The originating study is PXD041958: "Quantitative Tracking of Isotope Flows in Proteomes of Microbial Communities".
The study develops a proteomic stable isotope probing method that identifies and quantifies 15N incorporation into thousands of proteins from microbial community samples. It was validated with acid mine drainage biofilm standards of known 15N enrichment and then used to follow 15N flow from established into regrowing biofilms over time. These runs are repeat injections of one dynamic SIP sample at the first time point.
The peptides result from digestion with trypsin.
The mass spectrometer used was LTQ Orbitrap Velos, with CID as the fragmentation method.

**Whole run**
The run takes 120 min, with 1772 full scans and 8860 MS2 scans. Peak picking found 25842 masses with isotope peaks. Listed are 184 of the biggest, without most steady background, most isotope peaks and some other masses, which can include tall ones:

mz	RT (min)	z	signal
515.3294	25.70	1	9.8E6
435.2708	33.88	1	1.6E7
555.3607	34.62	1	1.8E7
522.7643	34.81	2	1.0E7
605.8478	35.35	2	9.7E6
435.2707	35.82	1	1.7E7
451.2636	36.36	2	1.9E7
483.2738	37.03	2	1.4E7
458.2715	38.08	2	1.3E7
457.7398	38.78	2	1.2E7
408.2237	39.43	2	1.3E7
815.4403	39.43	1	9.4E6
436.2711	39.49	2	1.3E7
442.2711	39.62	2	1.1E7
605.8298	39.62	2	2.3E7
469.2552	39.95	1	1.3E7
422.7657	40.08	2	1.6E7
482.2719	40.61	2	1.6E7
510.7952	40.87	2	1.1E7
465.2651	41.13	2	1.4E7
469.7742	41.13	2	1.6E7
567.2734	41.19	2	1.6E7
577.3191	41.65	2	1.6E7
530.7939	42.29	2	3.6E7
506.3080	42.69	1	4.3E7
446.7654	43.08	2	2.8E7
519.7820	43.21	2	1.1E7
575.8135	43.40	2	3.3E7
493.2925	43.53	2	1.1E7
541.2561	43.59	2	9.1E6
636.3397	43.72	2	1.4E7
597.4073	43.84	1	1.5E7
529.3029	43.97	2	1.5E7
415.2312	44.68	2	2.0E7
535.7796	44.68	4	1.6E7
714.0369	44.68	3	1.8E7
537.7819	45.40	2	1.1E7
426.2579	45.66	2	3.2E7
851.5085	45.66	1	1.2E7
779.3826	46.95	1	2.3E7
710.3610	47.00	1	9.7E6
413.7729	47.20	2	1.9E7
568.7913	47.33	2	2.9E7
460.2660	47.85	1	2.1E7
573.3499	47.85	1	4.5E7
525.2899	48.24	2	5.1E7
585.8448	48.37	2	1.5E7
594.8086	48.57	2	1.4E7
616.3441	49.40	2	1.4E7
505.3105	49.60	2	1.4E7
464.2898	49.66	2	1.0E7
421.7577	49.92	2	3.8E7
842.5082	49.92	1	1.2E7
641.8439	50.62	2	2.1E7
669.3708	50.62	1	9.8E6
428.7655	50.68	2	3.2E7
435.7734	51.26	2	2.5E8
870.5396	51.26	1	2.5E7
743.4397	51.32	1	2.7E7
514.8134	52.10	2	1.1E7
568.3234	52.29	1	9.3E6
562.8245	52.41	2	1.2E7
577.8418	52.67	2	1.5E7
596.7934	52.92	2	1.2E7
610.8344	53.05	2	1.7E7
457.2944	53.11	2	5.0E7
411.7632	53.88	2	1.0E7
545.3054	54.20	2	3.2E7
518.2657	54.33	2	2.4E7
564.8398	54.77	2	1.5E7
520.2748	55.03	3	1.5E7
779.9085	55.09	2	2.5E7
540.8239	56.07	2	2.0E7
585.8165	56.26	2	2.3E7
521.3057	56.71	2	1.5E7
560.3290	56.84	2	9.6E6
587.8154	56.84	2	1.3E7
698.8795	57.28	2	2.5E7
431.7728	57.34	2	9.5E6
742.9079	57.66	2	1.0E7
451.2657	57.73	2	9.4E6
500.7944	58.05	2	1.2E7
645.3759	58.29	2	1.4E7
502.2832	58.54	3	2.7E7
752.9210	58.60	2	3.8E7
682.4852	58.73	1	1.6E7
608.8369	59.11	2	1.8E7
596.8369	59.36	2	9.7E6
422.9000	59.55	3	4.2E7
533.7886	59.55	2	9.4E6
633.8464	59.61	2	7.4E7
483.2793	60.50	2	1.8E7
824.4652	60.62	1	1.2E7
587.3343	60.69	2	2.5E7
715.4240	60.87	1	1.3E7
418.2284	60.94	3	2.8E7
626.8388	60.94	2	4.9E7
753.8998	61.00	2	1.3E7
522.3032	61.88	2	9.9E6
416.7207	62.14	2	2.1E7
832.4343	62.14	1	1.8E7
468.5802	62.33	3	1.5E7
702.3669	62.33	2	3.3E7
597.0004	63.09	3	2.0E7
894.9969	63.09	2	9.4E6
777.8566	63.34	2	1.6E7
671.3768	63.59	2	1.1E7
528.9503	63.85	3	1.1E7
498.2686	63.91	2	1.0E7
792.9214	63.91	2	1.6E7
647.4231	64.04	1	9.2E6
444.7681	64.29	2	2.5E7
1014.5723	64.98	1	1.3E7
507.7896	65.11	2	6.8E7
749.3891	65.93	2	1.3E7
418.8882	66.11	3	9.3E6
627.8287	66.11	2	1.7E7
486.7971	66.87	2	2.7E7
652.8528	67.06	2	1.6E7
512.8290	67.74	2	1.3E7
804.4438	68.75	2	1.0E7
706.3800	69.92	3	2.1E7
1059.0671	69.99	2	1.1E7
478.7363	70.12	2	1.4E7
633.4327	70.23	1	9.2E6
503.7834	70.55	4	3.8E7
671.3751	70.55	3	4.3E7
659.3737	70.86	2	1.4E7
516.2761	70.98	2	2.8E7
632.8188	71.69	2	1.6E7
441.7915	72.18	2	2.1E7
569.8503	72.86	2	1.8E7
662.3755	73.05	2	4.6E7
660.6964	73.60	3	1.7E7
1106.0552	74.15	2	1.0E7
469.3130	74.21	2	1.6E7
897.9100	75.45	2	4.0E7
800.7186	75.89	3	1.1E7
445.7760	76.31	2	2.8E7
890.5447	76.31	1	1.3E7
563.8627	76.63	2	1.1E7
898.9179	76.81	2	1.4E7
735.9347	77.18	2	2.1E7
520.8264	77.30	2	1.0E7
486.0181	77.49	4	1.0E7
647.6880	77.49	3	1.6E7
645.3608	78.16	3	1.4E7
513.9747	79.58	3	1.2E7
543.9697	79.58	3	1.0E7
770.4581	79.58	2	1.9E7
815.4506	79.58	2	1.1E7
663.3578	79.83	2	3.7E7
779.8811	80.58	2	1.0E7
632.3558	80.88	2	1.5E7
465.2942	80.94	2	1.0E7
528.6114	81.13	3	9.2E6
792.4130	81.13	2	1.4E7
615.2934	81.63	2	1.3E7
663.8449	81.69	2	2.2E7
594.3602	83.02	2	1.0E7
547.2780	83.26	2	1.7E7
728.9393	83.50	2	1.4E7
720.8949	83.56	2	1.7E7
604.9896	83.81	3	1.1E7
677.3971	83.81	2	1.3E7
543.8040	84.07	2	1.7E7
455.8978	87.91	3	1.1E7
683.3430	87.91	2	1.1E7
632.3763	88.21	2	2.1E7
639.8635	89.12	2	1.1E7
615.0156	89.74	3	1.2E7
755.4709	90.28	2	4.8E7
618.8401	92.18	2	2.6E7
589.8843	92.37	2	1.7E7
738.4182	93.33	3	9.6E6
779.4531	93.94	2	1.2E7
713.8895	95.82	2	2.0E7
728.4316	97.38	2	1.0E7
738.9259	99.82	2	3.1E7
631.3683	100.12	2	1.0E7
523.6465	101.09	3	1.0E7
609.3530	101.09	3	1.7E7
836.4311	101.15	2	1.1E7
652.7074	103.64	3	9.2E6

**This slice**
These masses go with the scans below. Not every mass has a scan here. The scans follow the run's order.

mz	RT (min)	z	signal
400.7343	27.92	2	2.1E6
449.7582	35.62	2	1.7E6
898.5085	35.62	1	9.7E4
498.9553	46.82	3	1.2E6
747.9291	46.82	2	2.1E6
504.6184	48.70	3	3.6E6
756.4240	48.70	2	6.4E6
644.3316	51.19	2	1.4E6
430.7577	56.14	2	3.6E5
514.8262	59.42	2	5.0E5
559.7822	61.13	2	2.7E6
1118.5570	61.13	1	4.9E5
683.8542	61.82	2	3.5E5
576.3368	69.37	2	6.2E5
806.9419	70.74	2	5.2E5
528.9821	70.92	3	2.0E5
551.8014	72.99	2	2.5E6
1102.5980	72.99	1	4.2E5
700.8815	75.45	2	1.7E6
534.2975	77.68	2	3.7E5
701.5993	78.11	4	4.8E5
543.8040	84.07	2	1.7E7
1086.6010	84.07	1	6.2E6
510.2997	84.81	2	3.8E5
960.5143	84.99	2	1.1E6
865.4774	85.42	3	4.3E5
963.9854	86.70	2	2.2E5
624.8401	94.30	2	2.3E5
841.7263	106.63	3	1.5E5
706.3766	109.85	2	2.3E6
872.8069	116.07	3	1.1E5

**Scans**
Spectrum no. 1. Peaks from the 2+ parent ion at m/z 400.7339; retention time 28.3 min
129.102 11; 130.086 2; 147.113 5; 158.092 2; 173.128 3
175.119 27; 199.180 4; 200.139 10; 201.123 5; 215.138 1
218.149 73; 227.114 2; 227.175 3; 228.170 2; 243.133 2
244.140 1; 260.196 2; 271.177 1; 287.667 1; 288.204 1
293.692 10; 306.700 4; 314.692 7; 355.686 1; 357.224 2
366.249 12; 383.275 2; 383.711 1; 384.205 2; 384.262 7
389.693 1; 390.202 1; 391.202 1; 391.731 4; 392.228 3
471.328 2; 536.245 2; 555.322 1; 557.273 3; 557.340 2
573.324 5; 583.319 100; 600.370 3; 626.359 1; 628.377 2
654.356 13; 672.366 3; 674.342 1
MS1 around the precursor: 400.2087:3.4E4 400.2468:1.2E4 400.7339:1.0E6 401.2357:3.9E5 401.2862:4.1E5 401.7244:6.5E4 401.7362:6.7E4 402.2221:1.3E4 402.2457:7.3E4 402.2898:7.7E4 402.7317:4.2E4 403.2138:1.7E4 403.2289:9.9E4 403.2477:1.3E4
Hits:
* SRLPEAK 55%
Assignments: 147.113 y1, 218.149 y2, 244.140 b2, 357.224 b3, 583.319 b5, 654.356 b6, 129.102 y1-H2O, 130.086 y1-NH3, 200.139 y2-H2O, 201.123 y2-NH3, 227.114 b2-NH3, 555.322 a5, 626.359 a6, 391.731 p-H2O^2

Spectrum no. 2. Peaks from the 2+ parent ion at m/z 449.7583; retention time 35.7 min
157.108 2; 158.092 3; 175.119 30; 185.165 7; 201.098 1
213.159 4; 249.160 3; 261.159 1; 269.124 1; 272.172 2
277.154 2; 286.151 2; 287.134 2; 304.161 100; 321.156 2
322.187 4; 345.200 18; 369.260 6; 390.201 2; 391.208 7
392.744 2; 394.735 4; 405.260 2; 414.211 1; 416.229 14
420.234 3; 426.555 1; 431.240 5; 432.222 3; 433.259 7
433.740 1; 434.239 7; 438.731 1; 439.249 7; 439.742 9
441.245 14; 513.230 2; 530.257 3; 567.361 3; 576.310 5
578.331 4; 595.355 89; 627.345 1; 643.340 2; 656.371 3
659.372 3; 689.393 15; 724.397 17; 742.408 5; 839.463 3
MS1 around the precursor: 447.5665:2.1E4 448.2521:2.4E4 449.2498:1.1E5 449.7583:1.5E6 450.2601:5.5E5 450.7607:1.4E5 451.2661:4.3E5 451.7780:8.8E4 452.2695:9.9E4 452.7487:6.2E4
Hits:
* RVLPEER 98%
Assignments: 175.119 y1, 304.161 y2, 530.257 y4, 643.340 y5, 742.408 y6, 369.260 b3, 595.355 b5, 724.397 b6, 157.108 y1-H2O, 158.092 y1-NH3, 286.151 y2-H2O, 287.134 y2-NH3, 513.230 y4-NH3, 578.331 b5-NH3, 567.361 a5, 441.245 p-NH3^2, 185.165 VL-CO internal, 213.159 VL internal

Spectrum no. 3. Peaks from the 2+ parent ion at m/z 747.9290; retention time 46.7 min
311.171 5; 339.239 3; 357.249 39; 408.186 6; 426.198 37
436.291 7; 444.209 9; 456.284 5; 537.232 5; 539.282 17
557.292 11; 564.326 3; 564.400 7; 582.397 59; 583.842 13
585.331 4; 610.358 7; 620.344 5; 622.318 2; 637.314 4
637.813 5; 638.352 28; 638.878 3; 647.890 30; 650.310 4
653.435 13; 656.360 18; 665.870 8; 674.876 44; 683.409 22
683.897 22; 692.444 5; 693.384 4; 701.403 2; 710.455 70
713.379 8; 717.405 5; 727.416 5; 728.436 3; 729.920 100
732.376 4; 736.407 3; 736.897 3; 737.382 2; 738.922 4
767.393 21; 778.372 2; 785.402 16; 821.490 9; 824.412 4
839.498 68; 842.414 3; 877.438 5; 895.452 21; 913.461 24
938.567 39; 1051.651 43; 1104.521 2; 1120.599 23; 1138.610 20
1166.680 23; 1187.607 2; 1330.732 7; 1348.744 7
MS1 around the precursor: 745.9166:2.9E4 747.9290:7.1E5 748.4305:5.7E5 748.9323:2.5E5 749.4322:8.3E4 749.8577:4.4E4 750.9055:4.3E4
Hits:
* EAKDLVEGAPKPLK 50%
* EAKDLVEGAPKPIK 50%
Assignments (first sequence): 357.249 y3, 582.397 y5, 653.435 y6, 710.455 y7, 839.498 y8, 938.567 y9, 1051.651 y10, 1166.680 y11, 583.842 y11^2, 647.890 y12^2, 683.409 y13^2, 444.209 b4, 557.292 b5, 656.360 b6, 785.402 b7, 913.461 b9, 1138.610 b11, 1348.744 b13, 674.876 b13^2, 339.239 y3-H2O, 821.490 y8-H2O, 638.878 y12-H2O^2, 311.171 b3-H2O, 426.198 b4-H2O, 539.282 b5-H2O, 638.352 b6-H2O, 767.393 b7-H2O, 824.412 b8-H2O, 895.452 b9-H2O, 1120.599 b11-H2O, 1330.732 b13-H2O, 665.870 b13-H2O^2, 738.922 p-H2O^2, 436.291 PKPL internal, 456.284 KDLV internal

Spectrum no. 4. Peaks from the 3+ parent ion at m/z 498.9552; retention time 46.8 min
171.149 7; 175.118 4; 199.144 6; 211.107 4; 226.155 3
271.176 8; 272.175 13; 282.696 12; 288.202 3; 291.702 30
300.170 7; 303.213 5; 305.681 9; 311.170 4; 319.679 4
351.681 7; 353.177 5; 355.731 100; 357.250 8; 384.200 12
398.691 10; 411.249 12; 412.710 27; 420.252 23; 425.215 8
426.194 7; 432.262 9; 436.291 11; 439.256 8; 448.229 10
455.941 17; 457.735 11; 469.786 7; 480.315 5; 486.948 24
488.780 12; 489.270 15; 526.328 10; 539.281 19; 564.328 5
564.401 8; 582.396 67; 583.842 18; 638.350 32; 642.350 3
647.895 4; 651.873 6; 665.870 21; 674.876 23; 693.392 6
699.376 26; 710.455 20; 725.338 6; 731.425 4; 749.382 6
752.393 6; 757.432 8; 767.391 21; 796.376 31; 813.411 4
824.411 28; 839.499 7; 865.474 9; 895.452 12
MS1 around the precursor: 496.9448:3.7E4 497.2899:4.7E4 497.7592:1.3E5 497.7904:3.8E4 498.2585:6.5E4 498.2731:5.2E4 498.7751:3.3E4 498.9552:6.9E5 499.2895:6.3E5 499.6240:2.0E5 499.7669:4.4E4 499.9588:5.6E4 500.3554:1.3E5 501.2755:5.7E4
Hits:
* EAKDLVEGAPKPLK 50%
* EAKDLVEGAPKPIK 50%
Assignments (first sequence): 357.250 y3, 582.396 y5, 291.702 y5^2, 710.455 y7, 355.731 y7^2, 839.499 y8, 420.252 y8^2, 469.786 y9^2, 526.328 y10^2, 583.842 y11^2, 647.895 y12^2, 432.262 y12^3, 455.941 y13^3, 674.876 b13^2, 411.249 y8-H2O^2, 311.170 b3-H2O, 426.194 b4-H2O, 539.281 b5-H2O, 638.350 b6-H2O, 319.679 b6-H2O^2, 767.391 b7-H2O, 384.200 b7-H2O^2, 824.411 b8-H2O, 412.710 b8-H2O^2, 895.452 b9-H2O, 448.229 b9-H2O^2, 665.870 b13-H2O^2, 226.155 PK internal, 436.291 PKPL internal

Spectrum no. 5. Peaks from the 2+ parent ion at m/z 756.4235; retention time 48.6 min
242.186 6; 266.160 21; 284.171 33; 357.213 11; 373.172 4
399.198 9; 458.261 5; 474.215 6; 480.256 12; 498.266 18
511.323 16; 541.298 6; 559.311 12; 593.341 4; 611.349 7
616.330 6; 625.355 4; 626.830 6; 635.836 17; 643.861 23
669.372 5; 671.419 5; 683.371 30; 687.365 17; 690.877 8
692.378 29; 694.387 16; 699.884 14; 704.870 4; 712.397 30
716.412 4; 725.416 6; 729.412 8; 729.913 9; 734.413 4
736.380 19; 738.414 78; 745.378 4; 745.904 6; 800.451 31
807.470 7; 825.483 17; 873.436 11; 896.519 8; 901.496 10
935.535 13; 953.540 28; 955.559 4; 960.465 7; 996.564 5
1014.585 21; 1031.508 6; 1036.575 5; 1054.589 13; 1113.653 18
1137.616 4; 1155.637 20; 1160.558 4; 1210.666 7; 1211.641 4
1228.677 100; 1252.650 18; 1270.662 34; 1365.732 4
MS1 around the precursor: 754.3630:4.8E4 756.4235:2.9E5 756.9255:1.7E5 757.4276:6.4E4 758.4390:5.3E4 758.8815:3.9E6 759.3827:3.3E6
Hits:
* IKDTTGAITIVDHK 99%
Assignments: 284.171 y2, 399.198 y3, 498.266 y4, 611.349 y5, 712.397 y6, 825.483 y7, 896.519 y8, 953.540 y9, 1054.589 y10, 1155.637 y11, 1270.662 y12, 635.836 y12^2, 699.884 y13^2, 242.186 b2, 357.213 b3, 458.261 b4, 559.311 b5, 616.330 b6, 687.365 b7, 800.451 b8, 901.496 b9, 1014.585 b10, 1113.653 b11, 1228.677 b12, 1365.732 b13, 683.371 b13^2, 266.160 y2-H2O, 480.256 y4-H2O, 593.341 y5-H2O, 694.387 y6-H2O, 807.470 y7-H2O, 935.535 y9-H2O, 1036.575 y10-H2O, 1137.616 y11-H2O, 1252.650 y12-H2O, 626.830 y12-H2O^2, 690.877 y13-H2O^2, 541.298 b5-H2O, 996.564 b10-H2O, 1210.666 b12-H2O, 1211.641 b12-NH3

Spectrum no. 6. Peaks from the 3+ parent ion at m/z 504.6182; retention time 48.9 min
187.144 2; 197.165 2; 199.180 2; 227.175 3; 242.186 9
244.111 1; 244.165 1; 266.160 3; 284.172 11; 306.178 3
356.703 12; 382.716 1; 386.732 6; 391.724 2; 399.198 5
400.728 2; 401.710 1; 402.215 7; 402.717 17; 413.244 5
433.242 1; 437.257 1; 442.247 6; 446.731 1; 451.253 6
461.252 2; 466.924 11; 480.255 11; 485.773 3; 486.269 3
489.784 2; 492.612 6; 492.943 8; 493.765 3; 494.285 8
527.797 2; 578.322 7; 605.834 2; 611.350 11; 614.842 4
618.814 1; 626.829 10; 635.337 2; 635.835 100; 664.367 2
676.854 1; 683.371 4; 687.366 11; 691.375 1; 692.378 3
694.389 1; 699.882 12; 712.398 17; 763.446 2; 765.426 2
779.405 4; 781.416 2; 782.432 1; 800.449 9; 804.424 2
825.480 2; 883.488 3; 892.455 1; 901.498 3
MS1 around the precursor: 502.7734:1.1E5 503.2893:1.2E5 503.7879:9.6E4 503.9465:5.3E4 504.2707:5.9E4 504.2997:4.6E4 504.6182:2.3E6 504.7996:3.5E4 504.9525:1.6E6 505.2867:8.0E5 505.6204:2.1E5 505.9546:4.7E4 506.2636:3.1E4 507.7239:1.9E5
The same neutral mass as scan 5, at another charge and at about the same time. Shared peaks include that scan's b13^2, y2, y3, y5, y6, y7, y12^2 and y13^2.
Hits:
* IKDTTGAITIVDHK 99%
Assignments: 284.172 y2, 399.198 y3, 611.350 y5, 306.178 y5^2, 712.398 y6, 356.703 y6^2, 825.480 y7, 413.244 y7^2, 527.797 y10^2, 578.322 y11^2, 635.835 y12^2, 699.882 y13^2, 466.924 y13^3, 242.186 b2, 687.366 b7, 800.449 b8, 400.728 b8^2, 901.498 b9, 451.253 b9^2, 614.842 b12^2, 683.371 b13^2, 266.160 y2-H2O, 480.255 y4-H2O, 694.389 y6-H2O, 626.829 y12-H2O^2, 691.375 y13-NH3^2, 782.432 b8-H2O, 391.724 b8-H2O^2, 883.488 b9-H2O, 442.247 b9-H2O^2, 605.834 b12-H2O^2

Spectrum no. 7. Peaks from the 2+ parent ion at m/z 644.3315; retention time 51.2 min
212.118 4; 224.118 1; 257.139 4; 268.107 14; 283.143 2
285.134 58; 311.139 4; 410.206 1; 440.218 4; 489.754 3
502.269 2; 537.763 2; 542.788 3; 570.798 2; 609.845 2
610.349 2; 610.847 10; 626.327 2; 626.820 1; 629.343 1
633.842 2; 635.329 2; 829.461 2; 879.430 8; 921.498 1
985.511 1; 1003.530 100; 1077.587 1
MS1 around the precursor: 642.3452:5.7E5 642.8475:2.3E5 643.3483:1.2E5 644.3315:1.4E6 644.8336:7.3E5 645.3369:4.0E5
Hits:
* FHPEETLSTVK 60%
Assignments: 1003.530 y9, 502.269 y9^2, 570.798 y10^2, 285.134 b2, 985.511 y9-H2O, 257.139 a2, 635.329 p-H2O^2

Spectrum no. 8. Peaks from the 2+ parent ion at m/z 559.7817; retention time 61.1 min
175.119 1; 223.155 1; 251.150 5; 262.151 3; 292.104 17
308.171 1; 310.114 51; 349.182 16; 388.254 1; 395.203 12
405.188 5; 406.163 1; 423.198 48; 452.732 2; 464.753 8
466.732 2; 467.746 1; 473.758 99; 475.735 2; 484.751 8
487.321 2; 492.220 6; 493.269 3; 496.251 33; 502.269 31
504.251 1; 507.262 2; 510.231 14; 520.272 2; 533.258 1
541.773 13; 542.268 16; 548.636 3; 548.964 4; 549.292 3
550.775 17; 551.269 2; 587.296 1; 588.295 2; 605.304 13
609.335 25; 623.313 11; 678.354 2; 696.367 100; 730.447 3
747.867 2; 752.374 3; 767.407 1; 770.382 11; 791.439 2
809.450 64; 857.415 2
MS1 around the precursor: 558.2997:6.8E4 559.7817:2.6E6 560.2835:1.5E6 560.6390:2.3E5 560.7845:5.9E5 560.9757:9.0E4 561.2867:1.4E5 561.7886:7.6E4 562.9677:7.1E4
Hits:
* DGHLSLFSSR 99%
Assignments: 175.119 y1, 262.151 y2, 349.182 y3, 496.251 y4, 609.335 y5, 696.367 y6, 809.450 y7, 473.758 y8^2, 502.269 y9^2, 310.114 b3, 423.198 b4, 510.231 b5, 623.313 b6, 770.382 b7, 857.415 b8, 678.354 y6-H2O, 791.439 y7-H2O, 464.753 y8-H2O^2, 493.269 y9-H2O^2, 292.104 b3-H2O, 405.188 b4-H2O, 492.220 b5-H2O, 605.304 b6-H2O, 752.374 b7-H2O, 395.203 a4, 550.775 p-H2O^2, 551.269 p-NH3^2, 223.155 HL-CO internal, 251.150 HL internal, 308.171 GHL internal

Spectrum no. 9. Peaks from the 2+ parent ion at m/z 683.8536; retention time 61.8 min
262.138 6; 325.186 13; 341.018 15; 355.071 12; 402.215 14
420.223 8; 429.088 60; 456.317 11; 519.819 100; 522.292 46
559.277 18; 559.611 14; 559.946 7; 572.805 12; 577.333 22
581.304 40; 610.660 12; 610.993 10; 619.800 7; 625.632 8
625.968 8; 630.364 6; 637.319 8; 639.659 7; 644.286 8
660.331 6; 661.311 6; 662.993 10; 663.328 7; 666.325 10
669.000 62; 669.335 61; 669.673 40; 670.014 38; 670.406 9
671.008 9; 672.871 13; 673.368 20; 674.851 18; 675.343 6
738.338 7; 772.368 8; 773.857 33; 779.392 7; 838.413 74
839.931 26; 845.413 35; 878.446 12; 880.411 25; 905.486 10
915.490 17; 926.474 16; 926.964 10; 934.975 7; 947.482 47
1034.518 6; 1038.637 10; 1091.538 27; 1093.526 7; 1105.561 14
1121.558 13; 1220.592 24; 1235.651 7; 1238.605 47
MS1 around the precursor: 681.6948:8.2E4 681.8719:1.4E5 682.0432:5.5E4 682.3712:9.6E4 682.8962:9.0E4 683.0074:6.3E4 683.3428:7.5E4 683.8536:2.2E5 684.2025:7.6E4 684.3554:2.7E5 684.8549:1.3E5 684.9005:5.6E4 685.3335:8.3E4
Hits:
* KFGSPAAADFIDK 99%
Assignments: 262.138 y2, 522.292 y4, 637.319 y5, 779.392 y7, 947.482 y9, 1034.518 y10, 1091.538 y11, 1238.605 y12, 619.800 y12^2, 420.223 b4, 845.413 b9, 1105.561 b11, 1220.592 b12, 402.215 b4-H2O, 674.851 p-H2O^2, 675.343 p-NH3^2

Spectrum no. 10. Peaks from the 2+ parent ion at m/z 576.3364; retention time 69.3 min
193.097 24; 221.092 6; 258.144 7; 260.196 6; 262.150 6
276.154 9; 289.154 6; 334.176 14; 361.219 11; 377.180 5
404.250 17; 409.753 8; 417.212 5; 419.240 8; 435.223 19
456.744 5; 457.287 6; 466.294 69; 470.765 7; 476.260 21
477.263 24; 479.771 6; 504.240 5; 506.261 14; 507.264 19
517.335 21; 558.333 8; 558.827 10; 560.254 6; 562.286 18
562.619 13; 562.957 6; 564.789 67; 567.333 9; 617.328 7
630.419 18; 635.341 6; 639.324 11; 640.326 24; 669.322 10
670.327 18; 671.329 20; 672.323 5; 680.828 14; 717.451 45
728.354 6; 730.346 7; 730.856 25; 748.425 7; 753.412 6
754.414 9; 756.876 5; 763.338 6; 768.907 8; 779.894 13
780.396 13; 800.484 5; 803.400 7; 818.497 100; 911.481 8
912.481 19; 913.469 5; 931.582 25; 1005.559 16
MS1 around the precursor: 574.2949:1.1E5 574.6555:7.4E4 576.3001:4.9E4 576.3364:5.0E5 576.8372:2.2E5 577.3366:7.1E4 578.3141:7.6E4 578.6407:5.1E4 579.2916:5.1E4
Hits:
* GYITSLLKEK 99%
Assignments: 276.154 y2, 404.250 y3, 517.335 y4, 630.419 y5, 717.451 y6, 818.497 y7, 409.753 y7^2, 931.582 y8, 466.294 y8^2, 221.092 b2, 334.176 b3, 435.223 b4, 635.341 b6, 748.425 b7, 1005.559 b9, 258.144 y2-H2O, 800.484 y7-H2O, 457.287 y8-H2O^2, 417.212 b4-H2O, 504.240 b5-H2O, 617.328 b6-H2O, 193.097 a2, 567.333 p-H2O^2

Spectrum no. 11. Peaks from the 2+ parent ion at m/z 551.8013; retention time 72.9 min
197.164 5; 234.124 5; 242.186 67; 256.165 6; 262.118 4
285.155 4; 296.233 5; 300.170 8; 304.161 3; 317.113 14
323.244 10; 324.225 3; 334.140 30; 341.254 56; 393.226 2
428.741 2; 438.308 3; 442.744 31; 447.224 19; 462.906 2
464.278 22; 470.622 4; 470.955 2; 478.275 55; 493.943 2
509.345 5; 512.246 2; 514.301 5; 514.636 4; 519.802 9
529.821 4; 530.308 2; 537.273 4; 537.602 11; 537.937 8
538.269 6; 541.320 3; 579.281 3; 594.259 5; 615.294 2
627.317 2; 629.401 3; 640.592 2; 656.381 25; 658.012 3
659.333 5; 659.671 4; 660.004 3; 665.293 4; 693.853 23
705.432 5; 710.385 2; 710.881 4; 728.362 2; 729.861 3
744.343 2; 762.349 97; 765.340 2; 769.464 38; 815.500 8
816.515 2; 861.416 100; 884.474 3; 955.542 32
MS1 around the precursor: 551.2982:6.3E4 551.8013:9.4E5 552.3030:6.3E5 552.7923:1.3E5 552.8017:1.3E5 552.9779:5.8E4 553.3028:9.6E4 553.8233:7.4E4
Hits:
* LKVPAM(+15.99)IWE 99%
Assignments: 334.140 y2, 447.224 y3, 594.259 y4, 665.293 y5, 762.349 y6, 861.416 y7, 242.186 b2, 341.254 b3, 438.308 b4, 509.345 b5, 656.381 b6, 769.464 b7, 955.542 b8, 478.275 b8^2, 744.343 y6-H2O, 323.244 b3-H2O, 324.225 b3-NH3, 519.802 p-CH4SO^2, 300.170 IW internal, 615.294 PAM(+15.99)IW internal

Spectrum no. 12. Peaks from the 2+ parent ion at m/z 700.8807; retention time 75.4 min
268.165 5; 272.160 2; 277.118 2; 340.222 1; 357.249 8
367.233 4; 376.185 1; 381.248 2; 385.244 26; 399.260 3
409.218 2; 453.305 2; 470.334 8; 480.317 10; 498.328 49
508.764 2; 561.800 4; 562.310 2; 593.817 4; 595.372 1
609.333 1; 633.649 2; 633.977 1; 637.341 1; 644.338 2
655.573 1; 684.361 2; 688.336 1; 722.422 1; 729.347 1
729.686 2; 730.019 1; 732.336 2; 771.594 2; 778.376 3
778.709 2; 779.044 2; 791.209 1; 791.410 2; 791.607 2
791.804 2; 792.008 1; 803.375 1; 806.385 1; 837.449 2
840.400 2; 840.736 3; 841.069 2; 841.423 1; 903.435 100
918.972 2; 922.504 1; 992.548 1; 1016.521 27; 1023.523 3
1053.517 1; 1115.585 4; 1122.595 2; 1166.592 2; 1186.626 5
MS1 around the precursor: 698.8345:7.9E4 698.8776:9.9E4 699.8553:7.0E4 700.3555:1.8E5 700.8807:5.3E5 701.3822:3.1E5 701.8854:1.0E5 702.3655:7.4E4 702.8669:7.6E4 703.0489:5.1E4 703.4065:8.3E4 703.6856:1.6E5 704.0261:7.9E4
Hits:
* ITAVLPYYAYAR 50%
* ITAVIPYYAYAR 50%
Assignments (first sequence): 409.218 y3, 806.385 y6, 903.435 y7, 1016.521 y8, 508.764 y8^2, 1115.585 y9, 1186.626 y10, 593.817 y10^2, 644.338 y11^2, 385.244 b4, 498.328 b5, 992.548 b9, 268.165 b3-H2O, 367.233 b4-H2O, 480.317 b5-H2O, 357.249 a4, 470.334 a5, 272.160 TAV internal, 381.248 AVLP internal

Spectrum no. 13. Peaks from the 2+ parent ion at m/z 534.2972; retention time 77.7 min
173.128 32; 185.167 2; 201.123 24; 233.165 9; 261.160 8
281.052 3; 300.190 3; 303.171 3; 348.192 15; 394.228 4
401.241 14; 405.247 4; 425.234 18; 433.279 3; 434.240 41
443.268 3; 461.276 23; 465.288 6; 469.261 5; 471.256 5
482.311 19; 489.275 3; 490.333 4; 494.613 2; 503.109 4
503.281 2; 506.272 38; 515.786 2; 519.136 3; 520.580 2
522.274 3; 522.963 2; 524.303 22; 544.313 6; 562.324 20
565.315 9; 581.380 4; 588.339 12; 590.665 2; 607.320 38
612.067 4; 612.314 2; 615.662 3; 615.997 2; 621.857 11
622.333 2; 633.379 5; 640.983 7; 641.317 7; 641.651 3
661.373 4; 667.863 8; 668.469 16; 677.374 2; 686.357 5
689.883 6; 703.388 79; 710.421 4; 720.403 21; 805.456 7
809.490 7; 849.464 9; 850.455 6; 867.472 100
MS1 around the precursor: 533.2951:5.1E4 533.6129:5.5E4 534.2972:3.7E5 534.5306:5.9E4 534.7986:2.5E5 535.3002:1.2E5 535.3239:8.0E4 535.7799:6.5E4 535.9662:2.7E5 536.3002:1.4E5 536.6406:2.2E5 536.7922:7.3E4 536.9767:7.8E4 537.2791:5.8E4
Hits:
* TVFLTPFSR 75%
Assignments: 506.272 y4, 607.320 y5, 720.403 y6, 867.472 y7, 434.240 y7^2, 201.123 b2, 348.192 b3, 461.276 b4, 562.324 b5, 849.464 y7-H2O, 425.234 y7-H2O^2, 443.268 b4-H2O, 544.313 b5-H2O, 173.128 a2, 433.279 a4, 233.165 FL-CO internal, 261.160 FL internal

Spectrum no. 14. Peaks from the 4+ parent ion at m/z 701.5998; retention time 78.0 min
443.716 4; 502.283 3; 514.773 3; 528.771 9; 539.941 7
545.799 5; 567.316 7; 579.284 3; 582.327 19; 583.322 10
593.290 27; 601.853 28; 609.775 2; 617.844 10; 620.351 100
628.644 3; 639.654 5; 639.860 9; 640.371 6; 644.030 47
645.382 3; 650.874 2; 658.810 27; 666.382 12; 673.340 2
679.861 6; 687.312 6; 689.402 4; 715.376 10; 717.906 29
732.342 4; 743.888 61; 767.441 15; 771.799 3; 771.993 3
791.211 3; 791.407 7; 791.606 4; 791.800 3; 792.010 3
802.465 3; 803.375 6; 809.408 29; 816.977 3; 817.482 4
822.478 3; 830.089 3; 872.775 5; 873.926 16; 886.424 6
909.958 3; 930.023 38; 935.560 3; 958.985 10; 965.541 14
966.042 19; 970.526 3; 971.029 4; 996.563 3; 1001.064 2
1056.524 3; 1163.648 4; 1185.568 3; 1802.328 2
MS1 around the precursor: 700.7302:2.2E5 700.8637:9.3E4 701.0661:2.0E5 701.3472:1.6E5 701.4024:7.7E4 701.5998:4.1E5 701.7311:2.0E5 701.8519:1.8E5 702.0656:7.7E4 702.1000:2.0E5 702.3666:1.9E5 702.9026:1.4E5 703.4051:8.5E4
Hits:
* GEETDRVVGLEMGADDYIVKPFHPK with an M+1 precursor 90%
Assignments: 679.861 y11^2, 715.376 y12^2, 743.888 y13^2, 809.408 y14^2, 539.941 y14^3, 873.926 y15^2, 958.985 y17^2, 639.654 y17^3, 872.775 y23^3, 886.424 b8, 443.716 b8^2, 1056.524 b10, 528.771 b10^2, 1185.568 b11, 593.290 b11^2, 658.810 b12^2

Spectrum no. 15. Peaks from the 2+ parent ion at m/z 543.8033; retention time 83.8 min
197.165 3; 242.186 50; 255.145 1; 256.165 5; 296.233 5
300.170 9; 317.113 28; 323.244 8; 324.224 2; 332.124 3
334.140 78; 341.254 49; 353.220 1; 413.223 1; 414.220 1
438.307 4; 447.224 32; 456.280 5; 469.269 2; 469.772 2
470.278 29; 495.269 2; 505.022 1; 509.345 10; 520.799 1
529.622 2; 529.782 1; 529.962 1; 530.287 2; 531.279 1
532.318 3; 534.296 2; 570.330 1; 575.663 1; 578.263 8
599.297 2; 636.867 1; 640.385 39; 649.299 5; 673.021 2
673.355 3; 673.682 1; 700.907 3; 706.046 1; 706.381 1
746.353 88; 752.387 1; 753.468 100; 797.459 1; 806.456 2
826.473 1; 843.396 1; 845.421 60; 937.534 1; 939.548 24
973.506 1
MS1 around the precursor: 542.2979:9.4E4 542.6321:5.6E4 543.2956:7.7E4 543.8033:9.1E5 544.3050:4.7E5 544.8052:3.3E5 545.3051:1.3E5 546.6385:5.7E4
Relative to scan 11, this peptide measures about 16.00 Da lighter. Shared peaks include scan 11's b2, b3, b4, b5, y2 and y3. Moved by the same mass, divided by the ion's charge: scan 11's b6 to 640.385, b7 to 753.468, b8 to 939.548, b8^2 to 470.278, y4 to 578.263.
Hits:
* LKVPAMIWE 99%
Assignments: 334.140 y2, 447.224 y3, 578.263 y4, 649.299 y5, 746.353 y6, 845.421 y7, 242.186 b2, 341.254 b3, 438.307 b4, 509.345 b5, 640.385 b6, 753.468 b7, 939.548 b8, 470.278 b8^2, 323.244 b3-H2O, 324.224 b3-NH3, 300.170 IW internal, 413.223 PAMI internal, 599.297 PAMIW internal

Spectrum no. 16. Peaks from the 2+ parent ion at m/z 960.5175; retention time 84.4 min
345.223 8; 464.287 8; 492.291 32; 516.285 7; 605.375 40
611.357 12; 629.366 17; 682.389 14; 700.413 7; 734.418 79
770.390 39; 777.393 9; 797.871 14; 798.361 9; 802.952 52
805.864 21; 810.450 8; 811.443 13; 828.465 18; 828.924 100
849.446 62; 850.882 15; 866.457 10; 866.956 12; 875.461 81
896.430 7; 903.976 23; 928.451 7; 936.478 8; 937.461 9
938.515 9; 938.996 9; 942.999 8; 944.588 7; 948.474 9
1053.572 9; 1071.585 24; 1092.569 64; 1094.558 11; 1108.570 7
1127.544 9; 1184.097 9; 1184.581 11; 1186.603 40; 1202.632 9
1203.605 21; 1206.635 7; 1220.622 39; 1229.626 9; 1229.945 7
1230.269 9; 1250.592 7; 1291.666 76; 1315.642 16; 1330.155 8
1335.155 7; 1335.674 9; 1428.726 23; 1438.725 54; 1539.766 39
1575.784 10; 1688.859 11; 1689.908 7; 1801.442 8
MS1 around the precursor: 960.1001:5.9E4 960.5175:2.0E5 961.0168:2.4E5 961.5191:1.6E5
Hits:
* LGPITFAQKN(+0.98)DEIFLGR 99%
Assignments: 345.223 y3, 492.291 y4, 605.375 y5, 734.418 y6, 849.446 y7, 1092.569 y9, 1220.622 y10, 1291.666 y11, 1438.725 y12, 1539.766 y13, 770.390 y13^2, 875.461 y15^2, 903.976 y16^2, 629.366 b6, 700.413 b7, 828.465 b8, 1071.585 b10, 1186.603 b11, 1315.642 b12, 1428.726 b13, 1575.784 b14, 1688.859 b15, 1202.632 y10-H2O, 1203.605 y10-NH3, 866.457 y15-H2O^2, 866.956 y15-NH3^2, 464.287 b5-H2O, 611.357 b6-H2O, 682.389 b7-H2O, 810.450 b8-H2O, 811.443 b8-NH3, 1053.572 b10-H2O

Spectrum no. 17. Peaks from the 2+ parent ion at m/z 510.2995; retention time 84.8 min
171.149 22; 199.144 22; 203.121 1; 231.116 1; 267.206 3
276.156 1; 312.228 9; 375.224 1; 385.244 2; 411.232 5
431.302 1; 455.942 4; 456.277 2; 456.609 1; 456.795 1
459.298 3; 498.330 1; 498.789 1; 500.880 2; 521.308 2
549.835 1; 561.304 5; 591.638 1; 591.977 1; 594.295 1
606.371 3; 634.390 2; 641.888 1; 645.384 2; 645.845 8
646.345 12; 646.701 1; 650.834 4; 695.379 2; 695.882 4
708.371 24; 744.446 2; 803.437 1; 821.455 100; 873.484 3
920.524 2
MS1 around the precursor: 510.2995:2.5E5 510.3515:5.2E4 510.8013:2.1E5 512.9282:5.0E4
Hits:
* VVLFWVEK 99%
Assignments: 276.156 y2, 375.224 y3, 561.304 y4, 708.371 y5, 821.455 y6, 411.232 y6^2, 920.524 y7, 199.144 b2, 312.228 b3, 459.298 b4, 744.446 b6, 873.484 b7, 171.149 a2, 431.302 a4

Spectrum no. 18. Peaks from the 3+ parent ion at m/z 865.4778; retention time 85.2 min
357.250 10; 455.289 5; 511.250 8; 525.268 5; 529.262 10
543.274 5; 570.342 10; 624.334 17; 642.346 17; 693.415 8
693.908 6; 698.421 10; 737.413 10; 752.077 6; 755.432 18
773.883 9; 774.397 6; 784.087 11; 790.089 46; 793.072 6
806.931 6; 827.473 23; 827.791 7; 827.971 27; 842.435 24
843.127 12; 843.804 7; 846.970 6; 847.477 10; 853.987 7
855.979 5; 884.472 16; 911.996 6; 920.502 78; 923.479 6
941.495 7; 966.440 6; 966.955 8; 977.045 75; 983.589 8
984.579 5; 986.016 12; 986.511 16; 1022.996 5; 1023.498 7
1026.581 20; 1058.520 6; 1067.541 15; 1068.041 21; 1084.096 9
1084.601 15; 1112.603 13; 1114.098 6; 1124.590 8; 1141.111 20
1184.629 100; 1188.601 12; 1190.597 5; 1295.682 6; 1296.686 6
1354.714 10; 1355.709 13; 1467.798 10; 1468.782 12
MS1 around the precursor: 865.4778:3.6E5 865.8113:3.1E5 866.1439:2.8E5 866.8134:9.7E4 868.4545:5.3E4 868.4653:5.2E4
Hits:
* ILSGGN(+0.98)VIEGPGNFVRPTIVTDLPK 99%
Assignments: 357.250 y3, 570.342 y10^2, 693.415 y12^2, 827.473 y15^2, 855.979 y16^2, 920.502 y17^2, 977.045 y18^2, 1026.581 y19^2, 1084.096 y20^2, 1112.603 y21^2, 1141.111 y22^2, 1184.629 y23^2, 790.089 y23^3, 543.274 b6, 642.346 b7, 755.432 b8, 884.472 b9, 941.495 b10, 846.970 y16-H2O^2, 911.996 y17-NH3^2, 525.268 b6-H2O, 624.334 b7-H2O, 737.413 b8-H2O, 923.479 b10-H2O, 827.971 y15^2 M+1, 847.477 y16-H2O^2 M+1, 1084.601 y20^2 M+1

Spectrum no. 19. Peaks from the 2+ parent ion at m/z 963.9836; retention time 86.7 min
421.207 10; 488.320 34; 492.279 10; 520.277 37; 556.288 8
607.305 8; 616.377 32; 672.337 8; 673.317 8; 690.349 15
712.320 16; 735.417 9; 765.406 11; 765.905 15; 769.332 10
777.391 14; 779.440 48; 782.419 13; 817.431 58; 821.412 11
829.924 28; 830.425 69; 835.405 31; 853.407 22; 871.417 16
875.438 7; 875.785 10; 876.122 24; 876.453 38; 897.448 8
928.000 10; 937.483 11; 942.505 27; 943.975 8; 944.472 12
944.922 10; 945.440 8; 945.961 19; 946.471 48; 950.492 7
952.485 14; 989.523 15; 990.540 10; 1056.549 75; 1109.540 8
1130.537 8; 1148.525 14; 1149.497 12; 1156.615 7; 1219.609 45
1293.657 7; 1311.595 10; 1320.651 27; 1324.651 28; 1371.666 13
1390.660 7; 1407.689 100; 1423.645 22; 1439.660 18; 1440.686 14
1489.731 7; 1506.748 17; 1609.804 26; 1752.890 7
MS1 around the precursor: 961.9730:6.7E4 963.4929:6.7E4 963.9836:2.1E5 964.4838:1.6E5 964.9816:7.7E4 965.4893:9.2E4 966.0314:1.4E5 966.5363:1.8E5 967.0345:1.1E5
Hits:
* SGLYVSTYNYYQSIIR 99%
Assignments: 488.320 y4, 616.377 y5, 779.440 y6, 942.505 y7, 1056.549 y8, 1219.609 y9, 1320.651 y10, 1407.689 y11, 1506.748 y12, 835.405 y13^2, 421.207 b4, 520.277 b5, 607.305 b6, 871.417 b8, 1148.525 b10, 1311.595 b11, 1439.660 b12, 1390.660 y11-NH3, 1489.731 y12-NH3, 690.349 b7-H2O, 853.407 b8-H2O, 492.279 a5

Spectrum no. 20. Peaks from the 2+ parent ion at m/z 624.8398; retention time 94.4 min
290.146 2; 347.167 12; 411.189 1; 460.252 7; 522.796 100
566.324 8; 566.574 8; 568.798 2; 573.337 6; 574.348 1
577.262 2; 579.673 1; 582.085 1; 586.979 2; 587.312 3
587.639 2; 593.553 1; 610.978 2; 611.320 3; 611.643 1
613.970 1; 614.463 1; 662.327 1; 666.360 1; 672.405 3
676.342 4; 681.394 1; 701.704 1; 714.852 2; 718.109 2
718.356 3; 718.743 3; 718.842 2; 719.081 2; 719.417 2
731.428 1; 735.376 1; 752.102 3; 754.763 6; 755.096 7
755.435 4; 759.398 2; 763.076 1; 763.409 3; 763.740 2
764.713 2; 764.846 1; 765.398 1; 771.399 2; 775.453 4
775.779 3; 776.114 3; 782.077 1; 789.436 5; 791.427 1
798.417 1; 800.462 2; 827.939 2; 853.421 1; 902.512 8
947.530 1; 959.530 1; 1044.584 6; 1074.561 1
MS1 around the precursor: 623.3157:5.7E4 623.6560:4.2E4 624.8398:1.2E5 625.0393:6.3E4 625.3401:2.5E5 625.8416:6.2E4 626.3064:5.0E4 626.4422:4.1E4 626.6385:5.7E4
Hits:
* GFPFQVILGDR 99%
Assignments: 290.146 y2, 347.167 y3, 460.252 y4, 573.337 y5, 672.405 y6, 800.462 y7, 947.530 y8, 1044.584 y9, 522.796 y9^2, 676.342 b6, 789.436 b7, 902.512 b8, 959.530 b9, 1074.561 b10

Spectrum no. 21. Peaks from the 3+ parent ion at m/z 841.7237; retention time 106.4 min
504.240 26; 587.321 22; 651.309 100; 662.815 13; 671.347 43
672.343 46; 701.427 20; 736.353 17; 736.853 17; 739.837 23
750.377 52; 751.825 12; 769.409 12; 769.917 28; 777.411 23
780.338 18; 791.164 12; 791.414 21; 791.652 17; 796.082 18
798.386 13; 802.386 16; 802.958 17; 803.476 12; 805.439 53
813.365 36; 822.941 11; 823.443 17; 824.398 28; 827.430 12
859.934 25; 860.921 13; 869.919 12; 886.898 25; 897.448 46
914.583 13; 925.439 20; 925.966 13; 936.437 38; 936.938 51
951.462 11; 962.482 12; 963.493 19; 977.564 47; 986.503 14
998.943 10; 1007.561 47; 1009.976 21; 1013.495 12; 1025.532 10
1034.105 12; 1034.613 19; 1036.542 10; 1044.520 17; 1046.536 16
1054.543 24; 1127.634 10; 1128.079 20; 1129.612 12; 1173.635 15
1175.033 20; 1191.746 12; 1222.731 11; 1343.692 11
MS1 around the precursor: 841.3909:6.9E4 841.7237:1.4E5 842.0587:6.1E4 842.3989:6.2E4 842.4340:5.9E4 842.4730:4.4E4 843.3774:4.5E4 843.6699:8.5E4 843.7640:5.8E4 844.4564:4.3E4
Hits:
* KVADISYWGPECEFFVFDDVR with an M+1 precursor 90%
Assignments: 504.240 y4, 651.309 y5, 750.377 y6, 897.448 y7, 1044.520 y8, 751.825 y12^2, 780.338 y13^2, 777.411 b7, 963.493 b8, 739.837 b13^2, 813.365 b14^2, 886.898 b15^2, 936.437 b16^2, 1009.976 b17^2, 936.938 b16^2 M+1

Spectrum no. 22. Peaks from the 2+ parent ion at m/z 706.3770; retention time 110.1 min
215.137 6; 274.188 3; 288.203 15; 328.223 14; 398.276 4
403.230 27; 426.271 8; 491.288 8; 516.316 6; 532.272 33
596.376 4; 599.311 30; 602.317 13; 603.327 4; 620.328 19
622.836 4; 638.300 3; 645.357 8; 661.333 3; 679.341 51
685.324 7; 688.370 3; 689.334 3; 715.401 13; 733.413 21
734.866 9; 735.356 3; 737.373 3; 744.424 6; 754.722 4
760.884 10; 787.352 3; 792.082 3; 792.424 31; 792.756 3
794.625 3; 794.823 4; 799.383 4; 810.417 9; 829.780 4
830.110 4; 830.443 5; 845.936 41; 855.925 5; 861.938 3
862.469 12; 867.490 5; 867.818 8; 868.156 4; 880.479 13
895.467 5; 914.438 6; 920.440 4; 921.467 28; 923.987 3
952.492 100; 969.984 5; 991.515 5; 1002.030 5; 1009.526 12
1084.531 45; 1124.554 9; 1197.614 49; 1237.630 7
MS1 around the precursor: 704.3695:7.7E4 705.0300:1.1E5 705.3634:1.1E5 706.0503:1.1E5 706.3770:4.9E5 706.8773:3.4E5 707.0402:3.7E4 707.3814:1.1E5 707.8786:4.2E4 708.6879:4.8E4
Hits:
* TIIYEIFEDLR 99%
Assignments: 288.203 y2, 403.230 y3, 532.272 y4, 679.341 y5, 792.424 y6, 921.467 y7, 1084.531 y8, 1197.614 y9, 599.311 y9^2, 215.137 b2, 328.223 b3, 491.288 b4, 620.328 b5, 733.413 b6, 880.479 b7, 1009.526 b8, 1124.554 b9, 1237.630 b10, 661.333 y5-H2O, 602.317 b5-H2O, 715.401 b6-H2O, 862.469 b7-H2O, 991.515 b8-H2O

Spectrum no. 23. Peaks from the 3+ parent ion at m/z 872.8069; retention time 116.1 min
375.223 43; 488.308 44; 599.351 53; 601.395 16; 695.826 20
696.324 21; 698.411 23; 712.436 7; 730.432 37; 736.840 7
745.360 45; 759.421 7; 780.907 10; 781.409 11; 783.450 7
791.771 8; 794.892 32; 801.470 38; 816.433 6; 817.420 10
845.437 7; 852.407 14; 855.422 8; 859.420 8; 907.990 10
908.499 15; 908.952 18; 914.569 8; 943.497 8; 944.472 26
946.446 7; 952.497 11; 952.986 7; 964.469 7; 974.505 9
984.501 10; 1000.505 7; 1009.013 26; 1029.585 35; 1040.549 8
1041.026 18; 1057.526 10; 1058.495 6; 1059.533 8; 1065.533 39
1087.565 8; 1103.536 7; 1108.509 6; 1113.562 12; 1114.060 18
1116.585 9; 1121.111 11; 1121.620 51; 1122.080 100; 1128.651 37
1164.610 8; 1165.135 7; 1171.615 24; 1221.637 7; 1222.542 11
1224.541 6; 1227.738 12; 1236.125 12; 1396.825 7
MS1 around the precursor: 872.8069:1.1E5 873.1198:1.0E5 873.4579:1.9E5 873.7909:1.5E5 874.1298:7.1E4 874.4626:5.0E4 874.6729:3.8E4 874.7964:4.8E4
Hits:
* TALVMLTAPSTLGLFEEELPEVVR with an M+1 precursor 60%
Assignments: 599.351 y5, 712.436 y6, 907.990 y16^2, 943.497 y17^2, 952.497 y8-H2O, 783.450 b8-H2O, 908.499 y16^2 M+1

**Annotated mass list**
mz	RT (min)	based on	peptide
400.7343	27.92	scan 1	SRLPEAK (uncertain)
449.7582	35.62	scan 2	RVLPEER
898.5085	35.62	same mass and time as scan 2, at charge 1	RVLPEER
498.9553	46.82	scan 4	EAKDLVEGAPKPLK (I or L uncertain)
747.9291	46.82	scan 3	EAKDLVEGAPKPLK (I or L uncertain)
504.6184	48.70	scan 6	IKDTTGAITIVDHK
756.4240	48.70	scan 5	IKDTTGAITIVDHK
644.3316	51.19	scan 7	FHPEETLSTVK (uncertain)
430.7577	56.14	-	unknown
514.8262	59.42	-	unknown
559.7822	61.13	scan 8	DGHLSLFSSR
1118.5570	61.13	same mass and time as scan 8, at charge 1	DGHLSLFSSR
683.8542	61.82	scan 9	KFGSPAAADFIDK
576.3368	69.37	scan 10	GYITSLLKEK
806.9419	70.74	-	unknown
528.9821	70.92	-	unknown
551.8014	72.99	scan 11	LKVPAM(+15.99)IWE
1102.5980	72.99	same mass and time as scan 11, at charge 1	LKVPAM(+15.99)IWE
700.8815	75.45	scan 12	ITAVLPYYAYAR (I or L uncertain)
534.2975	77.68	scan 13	TVFLTPFSR (uncertain)
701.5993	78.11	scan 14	GEETDRVVGLEMGADDYIVKPFHPK with an M+1 precursor
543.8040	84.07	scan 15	LKVPAMIWE
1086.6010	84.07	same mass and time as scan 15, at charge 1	LKVPAMIWE
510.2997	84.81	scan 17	VVLFWVEK
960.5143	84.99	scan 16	LGPITFAQKN(+0.98)DEIFLGR
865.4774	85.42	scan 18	ILSGGN(+0.98)VIEGPGNFVRPTIVTDLPK
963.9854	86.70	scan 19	SGLYVSTYNYYQSIIR
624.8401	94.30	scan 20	GFPFQVILGDR
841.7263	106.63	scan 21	KVADISYWGPECEFFVFDDVR with an M+1 precursor
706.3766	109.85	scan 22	TIIYEIFEDLR
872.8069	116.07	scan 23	TALVMLTAPSTLGLFEEELPEVVR with an M+1 precursor (uncertain)